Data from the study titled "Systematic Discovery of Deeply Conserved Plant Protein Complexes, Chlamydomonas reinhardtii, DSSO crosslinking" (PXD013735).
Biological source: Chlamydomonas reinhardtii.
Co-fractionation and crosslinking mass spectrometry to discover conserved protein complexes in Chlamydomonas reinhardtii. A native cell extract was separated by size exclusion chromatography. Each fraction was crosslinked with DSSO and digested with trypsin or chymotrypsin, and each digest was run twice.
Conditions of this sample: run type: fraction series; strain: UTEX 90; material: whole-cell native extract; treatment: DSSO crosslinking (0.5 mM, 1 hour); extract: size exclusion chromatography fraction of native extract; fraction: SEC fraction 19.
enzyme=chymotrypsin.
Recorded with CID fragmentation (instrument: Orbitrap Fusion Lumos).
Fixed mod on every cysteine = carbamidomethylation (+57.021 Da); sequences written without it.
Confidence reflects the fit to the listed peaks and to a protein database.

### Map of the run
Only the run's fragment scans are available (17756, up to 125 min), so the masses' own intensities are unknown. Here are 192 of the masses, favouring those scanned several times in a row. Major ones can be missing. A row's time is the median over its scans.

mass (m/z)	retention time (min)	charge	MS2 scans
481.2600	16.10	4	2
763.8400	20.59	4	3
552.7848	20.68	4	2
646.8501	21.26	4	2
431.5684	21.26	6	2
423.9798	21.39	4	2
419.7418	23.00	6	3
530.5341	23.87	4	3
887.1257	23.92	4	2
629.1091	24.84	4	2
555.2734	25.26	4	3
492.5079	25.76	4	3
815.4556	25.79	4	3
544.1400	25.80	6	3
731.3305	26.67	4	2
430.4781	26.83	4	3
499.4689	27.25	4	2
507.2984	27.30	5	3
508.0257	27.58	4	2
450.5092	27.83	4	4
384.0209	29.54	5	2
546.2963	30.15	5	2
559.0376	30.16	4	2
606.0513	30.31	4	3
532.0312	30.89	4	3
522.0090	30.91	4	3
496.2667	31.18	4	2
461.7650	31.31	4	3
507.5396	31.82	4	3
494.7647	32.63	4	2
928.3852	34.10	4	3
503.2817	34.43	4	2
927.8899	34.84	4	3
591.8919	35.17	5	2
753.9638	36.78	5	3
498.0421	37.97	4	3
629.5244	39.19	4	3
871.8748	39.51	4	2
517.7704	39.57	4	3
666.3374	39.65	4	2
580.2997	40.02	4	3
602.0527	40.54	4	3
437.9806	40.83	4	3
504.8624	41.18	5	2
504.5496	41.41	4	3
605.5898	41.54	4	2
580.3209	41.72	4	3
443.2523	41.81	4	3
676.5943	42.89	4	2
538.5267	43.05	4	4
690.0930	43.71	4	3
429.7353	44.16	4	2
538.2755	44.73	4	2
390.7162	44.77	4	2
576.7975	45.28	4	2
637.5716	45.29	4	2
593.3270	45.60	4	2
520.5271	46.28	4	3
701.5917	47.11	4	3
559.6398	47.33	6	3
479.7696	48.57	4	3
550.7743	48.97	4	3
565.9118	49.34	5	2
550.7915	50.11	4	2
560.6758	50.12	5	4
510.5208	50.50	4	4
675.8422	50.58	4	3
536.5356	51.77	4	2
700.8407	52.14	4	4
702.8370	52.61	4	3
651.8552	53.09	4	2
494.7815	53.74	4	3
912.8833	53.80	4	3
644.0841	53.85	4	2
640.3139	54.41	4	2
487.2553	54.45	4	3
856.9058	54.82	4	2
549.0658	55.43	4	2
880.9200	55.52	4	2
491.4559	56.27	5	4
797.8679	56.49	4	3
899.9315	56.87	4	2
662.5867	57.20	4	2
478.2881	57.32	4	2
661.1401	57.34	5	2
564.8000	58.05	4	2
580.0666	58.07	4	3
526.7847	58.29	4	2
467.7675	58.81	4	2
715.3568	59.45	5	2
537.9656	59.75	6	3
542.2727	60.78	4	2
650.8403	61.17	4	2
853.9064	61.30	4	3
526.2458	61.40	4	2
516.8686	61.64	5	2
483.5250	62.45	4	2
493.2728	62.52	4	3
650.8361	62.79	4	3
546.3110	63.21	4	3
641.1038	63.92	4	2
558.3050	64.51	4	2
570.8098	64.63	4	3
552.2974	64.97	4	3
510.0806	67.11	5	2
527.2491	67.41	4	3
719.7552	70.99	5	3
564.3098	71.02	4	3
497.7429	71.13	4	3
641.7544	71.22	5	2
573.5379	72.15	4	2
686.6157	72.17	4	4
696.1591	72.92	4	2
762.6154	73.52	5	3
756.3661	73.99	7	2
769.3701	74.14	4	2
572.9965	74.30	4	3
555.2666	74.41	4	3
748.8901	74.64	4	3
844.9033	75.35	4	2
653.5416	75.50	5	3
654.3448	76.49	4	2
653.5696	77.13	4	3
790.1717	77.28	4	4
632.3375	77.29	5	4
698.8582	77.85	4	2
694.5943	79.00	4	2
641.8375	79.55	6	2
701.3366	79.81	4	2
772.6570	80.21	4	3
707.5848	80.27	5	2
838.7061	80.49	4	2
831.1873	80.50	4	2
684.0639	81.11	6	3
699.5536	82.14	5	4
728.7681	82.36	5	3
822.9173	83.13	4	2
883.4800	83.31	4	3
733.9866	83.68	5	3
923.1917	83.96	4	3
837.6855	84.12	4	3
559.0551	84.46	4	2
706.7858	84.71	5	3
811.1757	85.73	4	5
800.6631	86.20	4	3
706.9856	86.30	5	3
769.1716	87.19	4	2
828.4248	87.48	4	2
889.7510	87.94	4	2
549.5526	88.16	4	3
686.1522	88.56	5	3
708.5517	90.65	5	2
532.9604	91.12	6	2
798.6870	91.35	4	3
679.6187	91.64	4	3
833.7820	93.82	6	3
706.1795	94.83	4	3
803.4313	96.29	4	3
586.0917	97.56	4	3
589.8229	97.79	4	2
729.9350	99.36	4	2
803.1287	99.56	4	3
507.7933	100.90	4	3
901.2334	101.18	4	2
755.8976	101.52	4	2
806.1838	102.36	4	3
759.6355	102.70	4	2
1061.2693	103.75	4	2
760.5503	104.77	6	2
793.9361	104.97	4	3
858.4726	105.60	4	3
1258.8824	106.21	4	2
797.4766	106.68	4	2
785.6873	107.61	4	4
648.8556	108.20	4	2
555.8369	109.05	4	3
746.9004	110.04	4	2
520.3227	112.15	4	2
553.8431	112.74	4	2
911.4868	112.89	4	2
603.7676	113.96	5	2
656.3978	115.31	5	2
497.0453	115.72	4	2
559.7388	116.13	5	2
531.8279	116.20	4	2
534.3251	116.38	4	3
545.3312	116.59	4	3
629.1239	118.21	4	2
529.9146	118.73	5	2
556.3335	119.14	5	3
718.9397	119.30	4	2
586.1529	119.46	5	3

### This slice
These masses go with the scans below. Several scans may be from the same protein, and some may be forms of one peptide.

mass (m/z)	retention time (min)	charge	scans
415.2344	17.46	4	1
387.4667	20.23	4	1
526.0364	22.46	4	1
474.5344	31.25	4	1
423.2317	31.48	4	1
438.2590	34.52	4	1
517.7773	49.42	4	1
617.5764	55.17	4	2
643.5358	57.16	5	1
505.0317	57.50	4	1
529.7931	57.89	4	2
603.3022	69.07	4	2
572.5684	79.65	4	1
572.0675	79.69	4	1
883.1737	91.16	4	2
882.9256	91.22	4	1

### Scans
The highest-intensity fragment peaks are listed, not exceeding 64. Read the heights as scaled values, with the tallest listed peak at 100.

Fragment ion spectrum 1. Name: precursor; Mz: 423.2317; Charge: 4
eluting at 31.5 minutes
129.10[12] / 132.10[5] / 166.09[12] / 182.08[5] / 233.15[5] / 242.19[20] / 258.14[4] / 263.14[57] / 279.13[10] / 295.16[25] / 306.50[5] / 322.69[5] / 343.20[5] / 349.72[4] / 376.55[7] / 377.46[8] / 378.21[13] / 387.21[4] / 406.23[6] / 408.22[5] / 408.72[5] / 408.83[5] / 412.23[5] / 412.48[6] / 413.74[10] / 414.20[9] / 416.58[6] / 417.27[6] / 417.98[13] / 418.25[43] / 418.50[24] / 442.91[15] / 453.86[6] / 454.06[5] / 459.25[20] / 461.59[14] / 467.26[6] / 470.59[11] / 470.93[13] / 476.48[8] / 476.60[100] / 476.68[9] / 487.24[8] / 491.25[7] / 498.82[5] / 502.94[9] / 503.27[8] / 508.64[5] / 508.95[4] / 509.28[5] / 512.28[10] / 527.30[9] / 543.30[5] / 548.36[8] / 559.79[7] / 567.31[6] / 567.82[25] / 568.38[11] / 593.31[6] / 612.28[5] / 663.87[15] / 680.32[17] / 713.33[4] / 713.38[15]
Interpreted peaks: y_1 at 166.09, y_2 at 263.14, b_2++ at 129.10, b_8++ at 459.25, b_8+++ at 306.50, b_10+++ at 376.55, b_12++ at 663.87, b_12+++ at 442.91, b_13+++ at 476.60, b_14+++ at 508.95
What it could be:
1. KKHTGHDLPLQATPF, probability 90%
Protein: Phosphoenolpyruvate carboxylase 2 (Ppc2, Q6R2V6)

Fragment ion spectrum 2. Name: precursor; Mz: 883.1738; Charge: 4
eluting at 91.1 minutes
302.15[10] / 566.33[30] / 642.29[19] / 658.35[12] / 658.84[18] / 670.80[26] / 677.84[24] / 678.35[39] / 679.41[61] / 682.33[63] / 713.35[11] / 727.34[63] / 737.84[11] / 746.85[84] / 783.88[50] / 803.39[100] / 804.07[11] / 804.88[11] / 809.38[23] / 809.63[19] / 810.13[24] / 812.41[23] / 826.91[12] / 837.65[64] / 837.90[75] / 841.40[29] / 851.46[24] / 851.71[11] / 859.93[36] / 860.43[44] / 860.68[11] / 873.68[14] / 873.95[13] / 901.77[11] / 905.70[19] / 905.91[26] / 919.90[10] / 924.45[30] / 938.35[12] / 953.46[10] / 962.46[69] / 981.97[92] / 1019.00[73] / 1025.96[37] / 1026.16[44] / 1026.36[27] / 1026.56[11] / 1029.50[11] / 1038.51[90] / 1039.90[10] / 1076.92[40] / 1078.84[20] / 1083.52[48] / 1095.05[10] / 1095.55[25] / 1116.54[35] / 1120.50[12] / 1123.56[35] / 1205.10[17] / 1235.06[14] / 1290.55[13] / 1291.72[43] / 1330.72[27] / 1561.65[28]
Interpreted peaks: y_12++ at 682.33, y_13++ at 746.85, y_14++ at 803.39, y_15++ at 859.93, y_16++ at 924.45, y_17++ at 981.97, y_18++ at 1038.51, y_19++ at 1095.05, y_20++ at 1123.56, y_21++ at 1205.10, b_9 at 1120.50, b_10++ at 642.29, b_11++ at 670.80, b_12++ at 727.34, b_13++ at 783.88, b_14++ at 841.40, b_15++ at 905.91, b_16++ at 962.46, b_17++ at 1019.00, b_18++ at 1083.52, b_29+++ at 1116.54, y_13-H2O++ at 737.84, y_18-H2O++ at 1029.50, b_16-H2O++ at 953.46, y_15++ isotope at 860.43, y_19++ isotope at 1095.55
What it could be:
1. YM(ox)RPQDALEYGIIDEIIEPNEDKAEKAAQY isolated at M+1, probability 90%
Protein: ATP-dependent Clp protease proteolytic subunit (CHLRE_07g331500v5, A8IH07)

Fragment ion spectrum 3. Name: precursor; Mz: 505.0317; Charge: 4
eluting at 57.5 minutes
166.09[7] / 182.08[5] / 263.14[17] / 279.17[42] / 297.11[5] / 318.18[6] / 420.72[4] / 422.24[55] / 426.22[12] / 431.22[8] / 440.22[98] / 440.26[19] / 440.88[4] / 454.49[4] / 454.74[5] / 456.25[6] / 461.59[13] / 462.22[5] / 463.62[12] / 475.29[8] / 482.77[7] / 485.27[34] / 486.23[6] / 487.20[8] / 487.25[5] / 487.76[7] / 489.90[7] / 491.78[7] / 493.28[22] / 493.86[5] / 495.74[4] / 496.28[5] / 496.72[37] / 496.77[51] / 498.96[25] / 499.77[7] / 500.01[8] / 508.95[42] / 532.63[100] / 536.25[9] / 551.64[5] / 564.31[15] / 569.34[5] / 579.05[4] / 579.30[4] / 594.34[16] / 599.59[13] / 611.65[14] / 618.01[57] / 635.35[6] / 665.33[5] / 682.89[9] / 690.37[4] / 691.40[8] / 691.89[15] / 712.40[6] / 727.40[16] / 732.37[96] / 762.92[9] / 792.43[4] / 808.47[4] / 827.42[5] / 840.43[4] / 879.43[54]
Interpreted peaks: y_1 at 166.09, y_4 at 422.24, y_5 at 493.28, y_6 at 564.31, y_7 at 635.35, y_7++ at 318.18, b_15++ at 691.89, b_15+++ at 461.59, b_16++ at 727.40, b_16+++ at 485.27, b_17++ at 762.92, b_17+++ at 508.95, b_18+++ at 532.63, b_19+++ at 551.64, b_20+++ at 594.34, b_21+++ at 618.01, b_15-H2O++ at 682.89
What it could be:
1. KALATEKAVAAADAAAAAGKAF, probability 90%
Protein: Alanine--tRNA ligase (CHLRE_02g143200v5, A0A2K3E3Y9)

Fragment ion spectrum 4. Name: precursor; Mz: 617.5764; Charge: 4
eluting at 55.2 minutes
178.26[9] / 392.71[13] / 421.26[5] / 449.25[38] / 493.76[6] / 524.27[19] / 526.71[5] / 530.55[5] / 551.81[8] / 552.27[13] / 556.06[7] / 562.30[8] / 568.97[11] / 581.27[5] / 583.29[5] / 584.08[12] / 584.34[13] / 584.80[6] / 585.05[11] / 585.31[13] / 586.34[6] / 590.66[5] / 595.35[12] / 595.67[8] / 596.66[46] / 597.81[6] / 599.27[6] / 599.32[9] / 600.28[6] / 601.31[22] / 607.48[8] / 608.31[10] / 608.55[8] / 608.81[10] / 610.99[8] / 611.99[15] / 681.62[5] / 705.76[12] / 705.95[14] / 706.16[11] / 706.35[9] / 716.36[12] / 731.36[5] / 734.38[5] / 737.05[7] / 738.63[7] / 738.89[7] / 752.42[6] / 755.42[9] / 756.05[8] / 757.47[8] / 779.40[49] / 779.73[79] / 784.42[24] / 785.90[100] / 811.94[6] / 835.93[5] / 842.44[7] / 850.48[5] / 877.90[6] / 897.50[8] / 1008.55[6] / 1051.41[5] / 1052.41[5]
Interpreted peaks: y_15++ at 785.90, y_15+++ at 524.27, y_16++ at 842.44, b_8 at 784.42, b_8++ at 392.71, b_9 at 897.50, b_9++ at 449.25, b_23+++ at 779.40, b_23+++ isotope at 779.73
What it could be:
1. KEAVDAAVIPAPDKAALRDEM(ox)GAL, probability 60%
Protein: Alanine--tRNA ligase (CHLRE_02g143200v5, A0A2K3E3Y9), if the peptide is right

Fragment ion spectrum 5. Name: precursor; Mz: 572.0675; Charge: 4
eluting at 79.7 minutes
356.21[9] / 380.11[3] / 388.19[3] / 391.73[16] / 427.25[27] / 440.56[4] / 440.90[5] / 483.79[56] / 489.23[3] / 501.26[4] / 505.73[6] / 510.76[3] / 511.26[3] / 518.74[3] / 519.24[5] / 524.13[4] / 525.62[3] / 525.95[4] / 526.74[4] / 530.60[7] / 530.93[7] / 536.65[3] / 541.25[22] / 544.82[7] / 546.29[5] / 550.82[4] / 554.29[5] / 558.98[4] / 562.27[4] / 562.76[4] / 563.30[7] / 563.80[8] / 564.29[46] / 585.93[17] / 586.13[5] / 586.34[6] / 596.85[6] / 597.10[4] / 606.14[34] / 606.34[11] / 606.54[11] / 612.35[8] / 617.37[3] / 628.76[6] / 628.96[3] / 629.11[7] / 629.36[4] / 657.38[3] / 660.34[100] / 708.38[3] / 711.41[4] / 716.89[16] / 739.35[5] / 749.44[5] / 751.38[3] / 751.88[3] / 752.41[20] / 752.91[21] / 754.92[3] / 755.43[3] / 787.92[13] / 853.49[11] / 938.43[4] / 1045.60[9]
Interpreted peaks: y_12++ at 660.34, y_12+++ at 440.56, y_13++ at 716.89, y_14++ at 752.41, y_15++ at 787.92, y_15+++ at 525.62, b_6 at 612.35, b_7 at 711.41, b_7++ at 356.21, b_8++ at 391.73, b_9 at 853.49, b_9++ at 427.25, b_10++ at 483.79, y_12+++ isotope at 440.90, y_15+++ isotope at 525.95, y_14++ isotope at 752.91
What it could be:
1. RAELAAVAALPDAELEKATKAF, probability 90%
Protein: Alanine--tRNA ligase (CHLRE_02g143200v5, A0A2K3E3Y9)

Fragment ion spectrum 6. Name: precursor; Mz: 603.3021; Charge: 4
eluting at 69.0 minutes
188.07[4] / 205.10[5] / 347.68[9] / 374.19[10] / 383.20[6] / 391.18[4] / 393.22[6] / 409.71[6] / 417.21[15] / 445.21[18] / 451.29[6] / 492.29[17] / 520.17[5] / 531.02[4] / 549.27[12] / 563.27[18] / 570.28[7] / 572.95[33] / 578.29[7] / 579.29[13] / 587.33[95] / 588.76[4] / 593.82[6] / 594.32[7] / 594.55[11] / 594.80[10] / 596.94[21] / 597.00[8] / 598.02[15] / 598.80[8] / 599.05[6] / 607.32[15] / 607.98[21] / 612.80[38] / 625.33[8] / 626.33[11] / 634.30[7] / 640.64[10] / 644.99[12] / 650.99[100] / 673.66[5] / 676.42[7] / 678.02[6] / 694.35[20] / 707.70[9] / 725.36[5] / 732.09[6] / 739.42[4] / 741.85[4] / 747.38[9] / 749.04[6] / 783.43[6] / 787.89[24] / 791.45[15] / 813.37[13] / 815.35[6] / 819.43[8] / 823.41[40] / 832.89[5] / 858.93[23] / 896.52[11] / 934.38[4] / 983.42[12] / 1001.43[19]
Interpreted peaks: y_3 at 393.22, y_4 at 492.29, y_5 at 607.32, y_6 at 694.35, y_6++ at 347.68, y_7++ at 383.20, y_15+++ at 563.27, b_14++ at 787.89, b_15++ at 823.41, b_15+++ at 549.27, b_16++ at 858.93, b_16+++ at 572.95, b_20+++ at 725.36, b_21+++ at 749.04, y_7-H2O at 747.38, y_7-H2O++ at 374.19, y_8-H2O++ at 409.71, prec-H2O++++ at 598.80, prec-NH3++++ at 599.05
What it could be:
1. ALRDVPAANVHWDEAASDVRAF, probability 90%
Protein: Dihydrolipoamide acetyltransferase component of pyruvate dehydrogenase complex (DLA3p, A8HYH4)

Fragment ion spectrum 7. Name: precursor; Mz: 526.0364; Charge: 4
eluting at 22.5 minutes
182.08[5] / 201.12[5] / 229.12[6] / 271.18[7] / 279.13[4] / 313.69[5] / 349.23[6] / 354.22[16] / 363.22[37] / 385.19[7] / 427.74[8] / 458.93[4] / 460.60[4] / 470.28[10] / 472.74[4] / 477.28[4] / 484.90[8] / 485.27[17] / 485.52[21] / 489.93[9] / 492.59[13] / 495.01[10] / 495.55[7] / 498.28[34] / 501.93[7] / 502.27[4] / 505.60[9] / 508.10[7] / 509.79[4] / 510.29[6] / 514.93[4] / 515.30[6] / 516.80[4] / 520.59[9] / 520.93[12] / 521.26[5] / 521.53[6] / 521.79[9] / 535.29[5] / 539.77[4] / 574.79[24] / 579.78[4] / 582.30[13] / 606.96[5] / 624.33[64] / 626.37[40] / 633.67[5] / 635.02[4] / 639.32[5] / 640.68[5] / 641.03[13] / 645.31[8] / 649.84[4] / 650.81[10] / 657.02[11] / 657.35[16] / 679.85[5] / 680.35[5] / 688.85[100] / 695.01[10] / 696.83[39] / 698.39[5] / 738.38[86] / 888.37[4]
Interpreted peaks: y_1 at 182.08, y_10++ at 574.79, y_11++ at 624.33, y_12++ at 688.85, y_13++ at 738.38, y_13+++ at 492.59, y_14+++ at 535.29, b_4 at 385.19, b_5 at 498.28, b_6 at 626.37, b_6++ at 313.69, b_7++ at 363.22, b_8++ at 427.74, b_9++ at 477.28, b_13+++ at 460.60, y_12-H2O++ at 679.85, b_7-H2O++ at 354.22, a_5 at 470.28, prec-H2O++++ at 521.53, int. VE-CO at 201.12, int. VE at 229.12, prec-H2O++++ isotope at 521.79, y_12-H2O++ isotope at 680.35
What it could be:
1. GGRNIKVEVAQARAPRESY, probability 90%
Protein: RRM domain-containing protein (CHLRE_06g275100v5, A0A2K3DNK6)

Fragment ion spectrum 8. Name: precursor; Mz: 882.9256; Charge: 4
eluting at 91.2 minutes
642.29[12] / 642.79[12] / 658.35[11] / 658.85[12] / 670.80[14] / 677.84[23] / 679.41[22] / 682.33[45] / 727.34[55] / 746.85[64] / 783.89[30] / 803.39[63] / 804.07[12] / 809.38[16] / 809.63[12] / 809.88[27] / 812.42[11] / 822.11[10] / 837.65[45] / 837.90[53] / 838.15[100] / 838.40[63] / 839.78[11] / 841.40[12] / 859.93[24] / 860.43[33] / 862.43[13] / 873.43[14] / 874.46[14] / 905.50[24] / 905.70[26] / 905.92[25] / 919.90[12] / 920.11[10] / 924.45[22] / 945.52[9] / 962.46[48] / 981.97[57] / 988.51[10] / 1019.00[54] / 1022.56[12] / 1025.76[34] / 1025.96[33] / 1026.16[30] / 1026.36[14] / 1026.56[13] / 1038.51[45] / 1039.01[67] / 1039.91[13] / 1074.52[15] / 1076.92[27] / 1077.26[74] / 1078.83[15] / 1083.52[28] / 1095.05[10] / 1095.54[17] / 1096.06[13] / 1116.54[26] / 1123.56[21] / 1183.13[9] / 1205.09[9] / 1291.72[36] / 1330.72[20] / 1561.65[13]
Interpreted peaks: y_12++ at 682.33, y_13++ at 746.85, y_14++ at 803.39, y_15++ at 859.93, y_16++ at 924.45, y_17++ at 981.97, y_18++ at 1038.51, y_19++ at 1095.05, y_20++ at 1123.56, y_21++ at 1205.09, b_10++ at 642.29, b_11++ at 670.80, b_12++ at 727.34, b_13++ at 783.89, b_14++ at 841.40, b_15++ at 905.92, b_16++ at 962.46, b_17++ at 1019.00, b_18++ at 1083.52, b_29+++ at 1116.54, b_18-H2O++ at 1074.52, b_10++ isotope at 642.79, y_15++ isotope at 860.43, y_18++ isotope at 1039.01, y_19++ isotope at 1095.54
What it could be:
1. YM(ox)RPQDALEYGIIDEIIEPNEDKAEKAAQY, probability 90%
Protein: ATP-dependent Clp protease proteolytic subunit (CHLRE_07g331500v5, A8IH07)

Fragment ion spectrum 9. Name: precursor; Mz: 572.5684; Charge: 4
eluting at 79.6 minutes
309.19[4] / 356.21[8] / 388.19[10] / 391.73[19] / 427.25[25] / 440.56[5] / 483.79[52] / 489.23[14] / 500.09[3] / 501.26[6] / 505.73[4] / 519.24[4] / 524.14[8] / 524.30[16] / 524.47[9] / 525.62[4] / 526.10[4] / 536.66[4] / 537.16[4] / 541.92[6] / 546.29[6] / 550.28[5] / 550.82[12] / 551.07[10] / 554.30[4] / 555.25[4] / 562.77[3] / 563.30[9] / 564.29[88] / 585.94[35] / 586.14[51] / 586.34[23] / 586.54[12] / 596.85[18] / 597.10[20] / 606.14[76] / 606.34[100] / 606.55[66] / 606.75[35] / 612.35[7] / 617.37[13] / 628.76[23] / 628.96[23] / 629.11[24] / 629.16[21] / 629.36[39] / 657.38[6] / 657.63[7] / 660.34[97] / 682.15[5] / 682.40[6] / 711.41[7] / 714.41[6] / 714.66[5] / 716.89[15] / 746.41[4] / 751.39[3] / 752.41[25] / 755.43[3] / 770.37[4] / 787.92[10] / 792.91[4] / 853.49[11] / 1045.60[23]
Interpreted peaks: y_12++ at 660.34, y_12+++ at 440.56, y_13++ at 716.89, y_14++ at 752.41, y_15++ at 787.92, y_15+++ at 525.62, b_6 at 612.35, b_7 at 711.41, b_7++ at 356.21, b_8++ at 391.73, b_9 at 853.49, b_9++ at 427.25, b_10++ at 483.79, b_15++ at 746.41
What it could be:
1. RAELAAVAALPDAELEKATKAF isolated at M+2, probability 90%
Protein: Alanine--tRNA ligase (CHLRE_02g143200v5, A0A2K3E3Y9)

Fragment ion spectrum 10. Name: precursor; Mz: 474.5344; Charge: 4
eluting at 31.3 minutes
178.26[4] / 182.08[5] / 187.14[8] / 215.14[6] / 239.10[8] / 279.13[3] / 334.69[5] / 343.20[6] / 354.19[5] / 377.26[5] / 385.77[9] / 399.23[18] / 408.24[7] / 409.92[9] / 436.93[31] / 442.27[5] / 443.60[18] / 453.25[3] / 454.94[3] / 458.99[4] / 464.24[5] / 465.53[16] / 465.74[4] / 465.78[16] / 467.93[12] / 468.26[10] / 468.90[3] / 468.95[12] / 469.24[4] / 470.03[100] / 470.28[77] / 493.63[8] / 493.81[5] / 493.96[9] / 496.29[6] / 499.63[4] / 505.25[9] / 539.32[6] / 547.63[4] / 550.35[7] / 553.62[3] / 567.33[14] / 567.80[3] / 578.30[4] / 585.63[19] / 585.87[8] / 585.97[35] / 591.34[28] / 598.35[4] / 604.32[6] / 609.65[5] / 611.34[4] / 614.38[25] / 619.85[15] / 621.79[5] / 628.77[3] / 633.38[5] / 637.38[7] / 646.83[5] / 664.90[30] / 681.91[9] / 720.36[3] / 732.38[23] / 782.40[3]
Interpreted peaks: y_6++ at 385.77, y_8++ at 493.81, y_9++ at 550.35, y_10++ at 585.87, y_11++ at 614.38, y_11+++ at 409.92, y_12++ at 664.90, y_12+++ at 443.60, y_14+++ at 499.63, b_3 at 399.23, b_4 at 496.29, b_5 at 567.33, b_6++ at 334.69, y_6-NH3++ at 377.26, b_7-H2O++ at 354.19, prec-H2O++++ at 470.03, prec-NH3++++ at 470.28, int. LT-CO at 187.14, int. LT at 215.14, int. TGAL at 343.20
What it could be:
1. RLEPATGALTDRKRVVL, probability 99%
Protein: DNA damage-binding protein 1 (CHLRE_10g432000v5, A0A2K3D9X5)

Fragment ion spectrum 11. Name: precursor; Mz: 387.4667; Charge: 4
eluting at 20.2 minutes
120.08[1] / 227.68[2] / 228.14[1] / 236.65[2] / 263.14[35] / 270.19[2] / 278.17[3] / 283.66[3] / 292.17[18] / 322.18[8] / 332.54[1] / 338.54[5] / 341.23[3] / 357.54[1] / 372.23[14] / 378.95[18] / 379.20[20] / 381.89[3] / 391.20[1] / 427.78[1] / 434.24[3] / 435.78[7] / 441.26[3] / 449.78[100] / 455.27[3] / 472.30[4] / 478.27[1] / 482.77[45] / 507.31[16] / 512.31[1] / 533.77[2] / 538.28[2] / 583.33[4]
Interpreted peaks: y_4 at 478.27, y_8++ at 434.24, y_9++ at 482.77, y_9+++ at 322.18, b_2 at 270.19, b_3 at 341.23, b_4 at 455.27, b_4++ at 228.14, b_5 at 583.33, b_5++ at 292.17, y_10-NH3++ at 538.28, b_5-NH3++ at 283.66, imm F at 120.08
What it could be:
1. RLANQPGGFKPAKY, probability 90%
Protein: phenylalanine--tRNA ligase (CHLRE_09g389430v5, A8J168)

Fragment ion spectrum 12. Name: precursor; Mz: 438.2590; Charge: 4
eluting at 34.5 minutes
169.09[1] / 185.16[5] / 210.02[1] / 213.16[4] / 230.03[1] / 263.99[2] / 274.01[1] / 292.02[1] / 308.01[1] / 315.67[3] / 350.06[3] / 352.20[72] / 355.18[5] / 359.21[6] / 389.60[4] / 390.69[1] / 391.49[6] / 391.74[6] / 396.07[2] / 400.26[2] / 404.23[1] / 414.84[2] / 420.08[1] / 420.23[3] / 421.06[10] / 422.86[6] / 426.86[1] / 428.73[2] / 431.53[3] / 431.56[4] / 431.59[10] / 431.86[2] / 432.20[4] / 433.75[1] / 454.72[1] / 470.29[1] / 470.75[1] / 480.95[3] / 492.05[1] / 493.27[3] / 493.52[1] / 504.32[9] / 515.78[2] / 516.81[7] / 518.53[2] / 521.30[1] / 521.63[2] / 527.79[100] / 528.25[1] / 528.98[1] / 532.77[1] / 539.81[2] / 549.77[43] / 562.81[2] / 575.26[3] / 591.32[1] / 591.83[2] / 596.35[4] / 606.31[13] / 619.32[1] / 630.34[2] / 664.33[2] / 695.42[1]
Interpreted peaks: y_5++ at 359.21, b_9++ at 516.81, prec-NH3++++ at 433.75
What it could be:
1. GLLRHRLADTVRRW isolated at M+1, probability 45%
Protein: UBC core domain-containing protein (CHLRE_12g510300v5, A0A2K3D2N2), if the peptide is right

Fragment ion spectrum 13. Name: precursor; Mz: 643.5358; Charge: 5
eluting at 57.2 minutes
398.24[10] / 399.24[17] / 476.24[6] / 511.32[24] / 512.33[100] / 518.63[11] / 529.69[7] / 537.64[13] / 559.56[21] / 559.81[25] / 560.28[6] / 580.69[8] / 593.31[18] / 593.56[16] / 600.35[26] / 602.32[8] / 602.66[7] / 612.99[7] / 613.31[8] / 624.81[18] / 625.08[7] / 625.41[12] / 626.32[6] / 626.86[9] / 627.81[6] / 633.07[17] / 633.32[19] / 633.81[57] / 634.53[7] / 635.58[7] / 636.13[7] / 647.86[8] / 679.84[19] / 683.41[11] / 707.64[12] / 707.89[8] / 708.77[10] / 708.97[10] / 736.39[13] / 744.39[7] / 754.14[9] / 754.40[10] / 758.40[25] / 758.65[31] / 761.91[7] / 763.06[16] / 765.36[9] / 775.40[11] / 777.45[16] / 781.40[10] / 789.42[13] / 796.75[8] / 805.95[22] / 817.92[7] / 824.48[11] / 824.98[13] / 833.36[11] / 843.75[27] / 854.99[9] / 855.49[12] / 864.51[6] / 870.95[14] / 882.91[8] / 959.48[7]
Interpreted peaks: y_12++ at 679.84, y_13++ at 736.39, y_14++ at 817.92, y_17++ at 959.48, y_23+++ at 843.75, b_5 at 511.32, b_7 at 683.41, b_13++ at 647.86, b_16++ at 789.42, b_17++ at 870.95, b_5 isotope at 512.33
What it could be:
1. LTKPAATPSDRGVPADYLQRVQSVHEVGGY isolated at M+2, probability 60%
Protein: phenylalanine--tRNA ligase (CHLRE_09g389430v5, A8J168), if the peptide is right

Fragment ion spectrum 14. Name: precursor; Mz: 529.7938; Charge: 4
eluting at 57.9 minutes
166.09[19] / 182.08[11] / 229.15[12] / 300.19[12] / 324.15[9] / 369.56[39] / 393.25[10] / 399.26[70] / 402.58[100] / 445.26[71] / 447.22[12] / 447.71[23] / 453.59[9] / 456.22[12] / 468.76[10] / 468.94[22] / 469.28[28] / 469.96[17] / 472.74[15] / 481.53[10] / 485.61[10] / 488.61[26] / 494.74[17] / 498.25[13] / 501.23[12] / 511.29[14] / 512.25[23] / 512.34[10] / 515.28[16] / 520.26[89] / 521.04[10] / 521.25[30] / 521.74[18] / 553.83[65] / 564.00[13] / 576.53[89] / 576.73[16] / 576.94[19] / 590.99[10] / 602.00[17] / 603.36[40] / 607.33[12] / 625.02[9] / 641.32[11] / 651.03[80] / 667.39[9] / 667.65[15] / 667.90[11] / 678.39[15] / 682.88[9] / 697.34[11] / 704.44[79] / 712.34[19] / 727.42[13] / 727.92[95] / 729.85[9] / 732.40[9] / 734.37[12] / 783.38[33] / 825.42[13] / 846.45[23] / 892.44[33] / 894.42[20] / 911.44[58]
Interpreted peaks: y_1 at 166.09, y_5 at 712.34, y_6 at 783.38, y_7 at 911.44, y_7++ at 456.22, b_9++ at 553.83, b_9+++ at 369.56, b_10++ at 603.36, b_10+++ at 402.58, b_11++ at 667.39, b_11+++ at 445.26, b_12+++ at 468.94, b_15+++ at 602.00, b_16+++ at 651.03, y_7-H2O++ at 447.22, y_7-NH3++ at 447.71, b_12+++ isotope at 469.28, b_11++ isotope at 667.90
What it could be:
1. RRERLPANLVQAQRDFF, probability 90%
Protein: 6-phosphogluconate dehydrogenase, decarboxylating (CHLRE_12g526800v5, A8J5F7)

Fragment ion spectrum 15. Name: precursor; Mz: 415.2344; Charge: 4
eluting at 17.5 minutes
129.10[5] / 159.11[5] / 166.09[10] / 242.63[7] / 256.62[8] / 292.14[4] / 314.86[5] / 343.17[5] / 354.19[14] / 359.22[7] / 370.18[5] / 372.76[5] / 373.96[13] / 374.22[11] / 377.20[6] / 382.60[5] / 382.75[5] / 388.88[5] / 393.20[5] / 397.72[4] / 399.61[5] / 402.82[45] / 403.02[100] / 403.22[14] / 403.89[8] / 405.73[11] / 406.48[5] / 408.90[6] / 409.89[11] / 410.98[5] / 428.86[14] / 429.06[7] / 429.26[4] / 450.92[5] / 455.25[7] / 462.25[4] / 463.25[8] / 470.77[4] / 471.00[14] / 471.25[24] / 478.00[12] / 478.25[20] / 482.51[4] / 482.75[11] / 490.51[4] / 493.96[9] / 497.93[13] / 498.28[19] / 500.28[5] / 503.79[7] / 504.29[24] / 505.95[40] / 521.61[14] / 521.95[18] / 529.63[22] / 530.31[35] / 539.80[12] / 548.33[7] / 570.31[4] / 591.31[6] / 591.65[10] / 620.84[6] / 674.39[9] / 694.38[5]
Interpreted peaks: y_1 at 166.09, y_8++ at 503.79, y_10++ at 620.84, y_11++ at 694.38, y_11+++ at 463.25, y_12+++ at 505.95, y_13+++ at 529.63, b_13+++ at 498.28, prec-NH3++++ at 410.98
What it could be:
1. AAKFPHEREGIKKF, probability 85%
Protein: prolycopene isomerase (CHLRE_16g651923v5, A0A2K3CSZ6)

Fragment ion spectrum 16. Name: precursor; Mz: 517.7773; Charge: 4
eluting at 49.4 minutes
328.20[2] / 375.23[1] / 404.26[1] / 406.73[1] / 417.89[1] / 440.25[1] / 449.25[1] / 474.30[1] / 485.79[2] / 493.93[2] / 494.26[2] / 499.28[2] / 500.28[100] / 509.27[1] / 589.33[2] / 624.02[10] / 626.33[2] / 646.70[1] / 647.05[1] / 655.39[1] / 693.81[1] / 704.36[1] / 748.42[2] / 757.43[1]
Interpreted peaks: y_3 at 375.23, y_4 at 474.30, y_5 at 589.33, y_6 at 704.36, b_7++ at 406.73, b_11++ at 626.33, b_11+++ at 417.89, b_13+++ at 493.93, b_13+++ isotope at 494.26
What it could be:
1. KGGLRYHPQVDLDDVRSL, probability 90%
Protein: Glutamate dehydrogenase (CHLRE_05g232150v5, A0A2K3DS23)

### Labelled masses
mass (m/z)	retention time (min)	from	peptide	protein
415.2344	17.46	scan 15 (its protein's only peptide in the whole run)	AAKFPHEREGIKKF	prolycopene isomerase (A0A2K3CSZ6) (rests on one peptide)
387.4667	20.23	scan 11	RLANQPGGFKPAKY	phenylalanine--tRNA ligase (A8J168)
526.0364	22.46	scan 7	GGRNIKVEVAQARAPRESY	RRM domain-containing protein (A0A2K3DNK6)
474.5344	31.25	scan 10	RLEPATGALTDRKRVVL	DNA damage-binding protein 1 (A0A2K3D9X5)
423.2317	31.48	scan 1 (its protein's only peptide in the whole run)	KKHTGHDLPLQATPF	Ppc2 (rests on one peptide)
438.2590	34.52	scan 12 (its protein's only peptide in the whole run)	GLLRHRLADTVRRW isolated at M+1 (only a guess)	UBC core domain-containing protein (A0A2K3D2N2), if the peptide is right (rests on one peptide)
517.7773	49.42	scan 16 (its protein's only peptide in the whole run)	KGGLRYHPQVDLDDVRSL	Glutamate dehydrogenase (A0A2K3DS23) (rests on one peptide)
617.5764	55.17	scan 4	KEAVDAAVIPAPDKAALRDEM(ox)GAL (uncertain)	Alanine--tRNA ligase (A0A2K3E3Y9), if the peptide is right
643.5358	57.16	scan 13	LTKPAATPSDRGVPADYLQRVQSVHEVGGY isolated at M+2 (uncertain)	phenylalanine--tRNA ligase (A8J168), if the peptide is right
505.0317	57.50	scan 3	KALATEKAVAAADAAAAAGKAF	Alanine--tRNA ligase (A0A2K3E3Y9)
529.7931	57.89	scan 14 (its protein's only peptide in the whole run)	RRERLPANLVQAQRDFF	6-phosphogluconate dehydrogenase, decarboxylating (A8J5F7) (rests on one peptide)
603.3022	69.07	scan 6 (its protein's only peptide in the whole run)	ALRDVPAANVHWDEAASDVRAF	DLA3p (rests on one peptide)
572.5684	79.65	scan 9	RAELAAVAALPDAELEKATKAF isolated at M+2	Alanine--tRNA ligase (A0A2K3E3Y9)
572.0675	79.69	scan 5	RAELAAVAALPDAELEKATKAF	Alanine--tRNA ligase (A0A2K3E3Y9)
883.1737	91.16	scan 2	YM(ox)RPQDALEYGIIDEIIEPNEDKAEKAAQY isolated at M+1	ATP-dependent Clp protease proteolytic subunit (A8IH07)
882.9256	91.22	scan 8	YM(ox)RPQDALEYGIIDEIIEPNEDKAEKAAQY	ATP-dependent Clp protease proteolytic subunit (A8IH07)

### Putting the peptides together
- Scans 3, 5 and 9: 2 peptides of Alanine--tRNA ligase (CHLRE_02g143200v5, A0A2K3E3Y9). These scans cover residues 977-998 and 1038-1059 of its 1164 residues. Scan 4 may belong here too.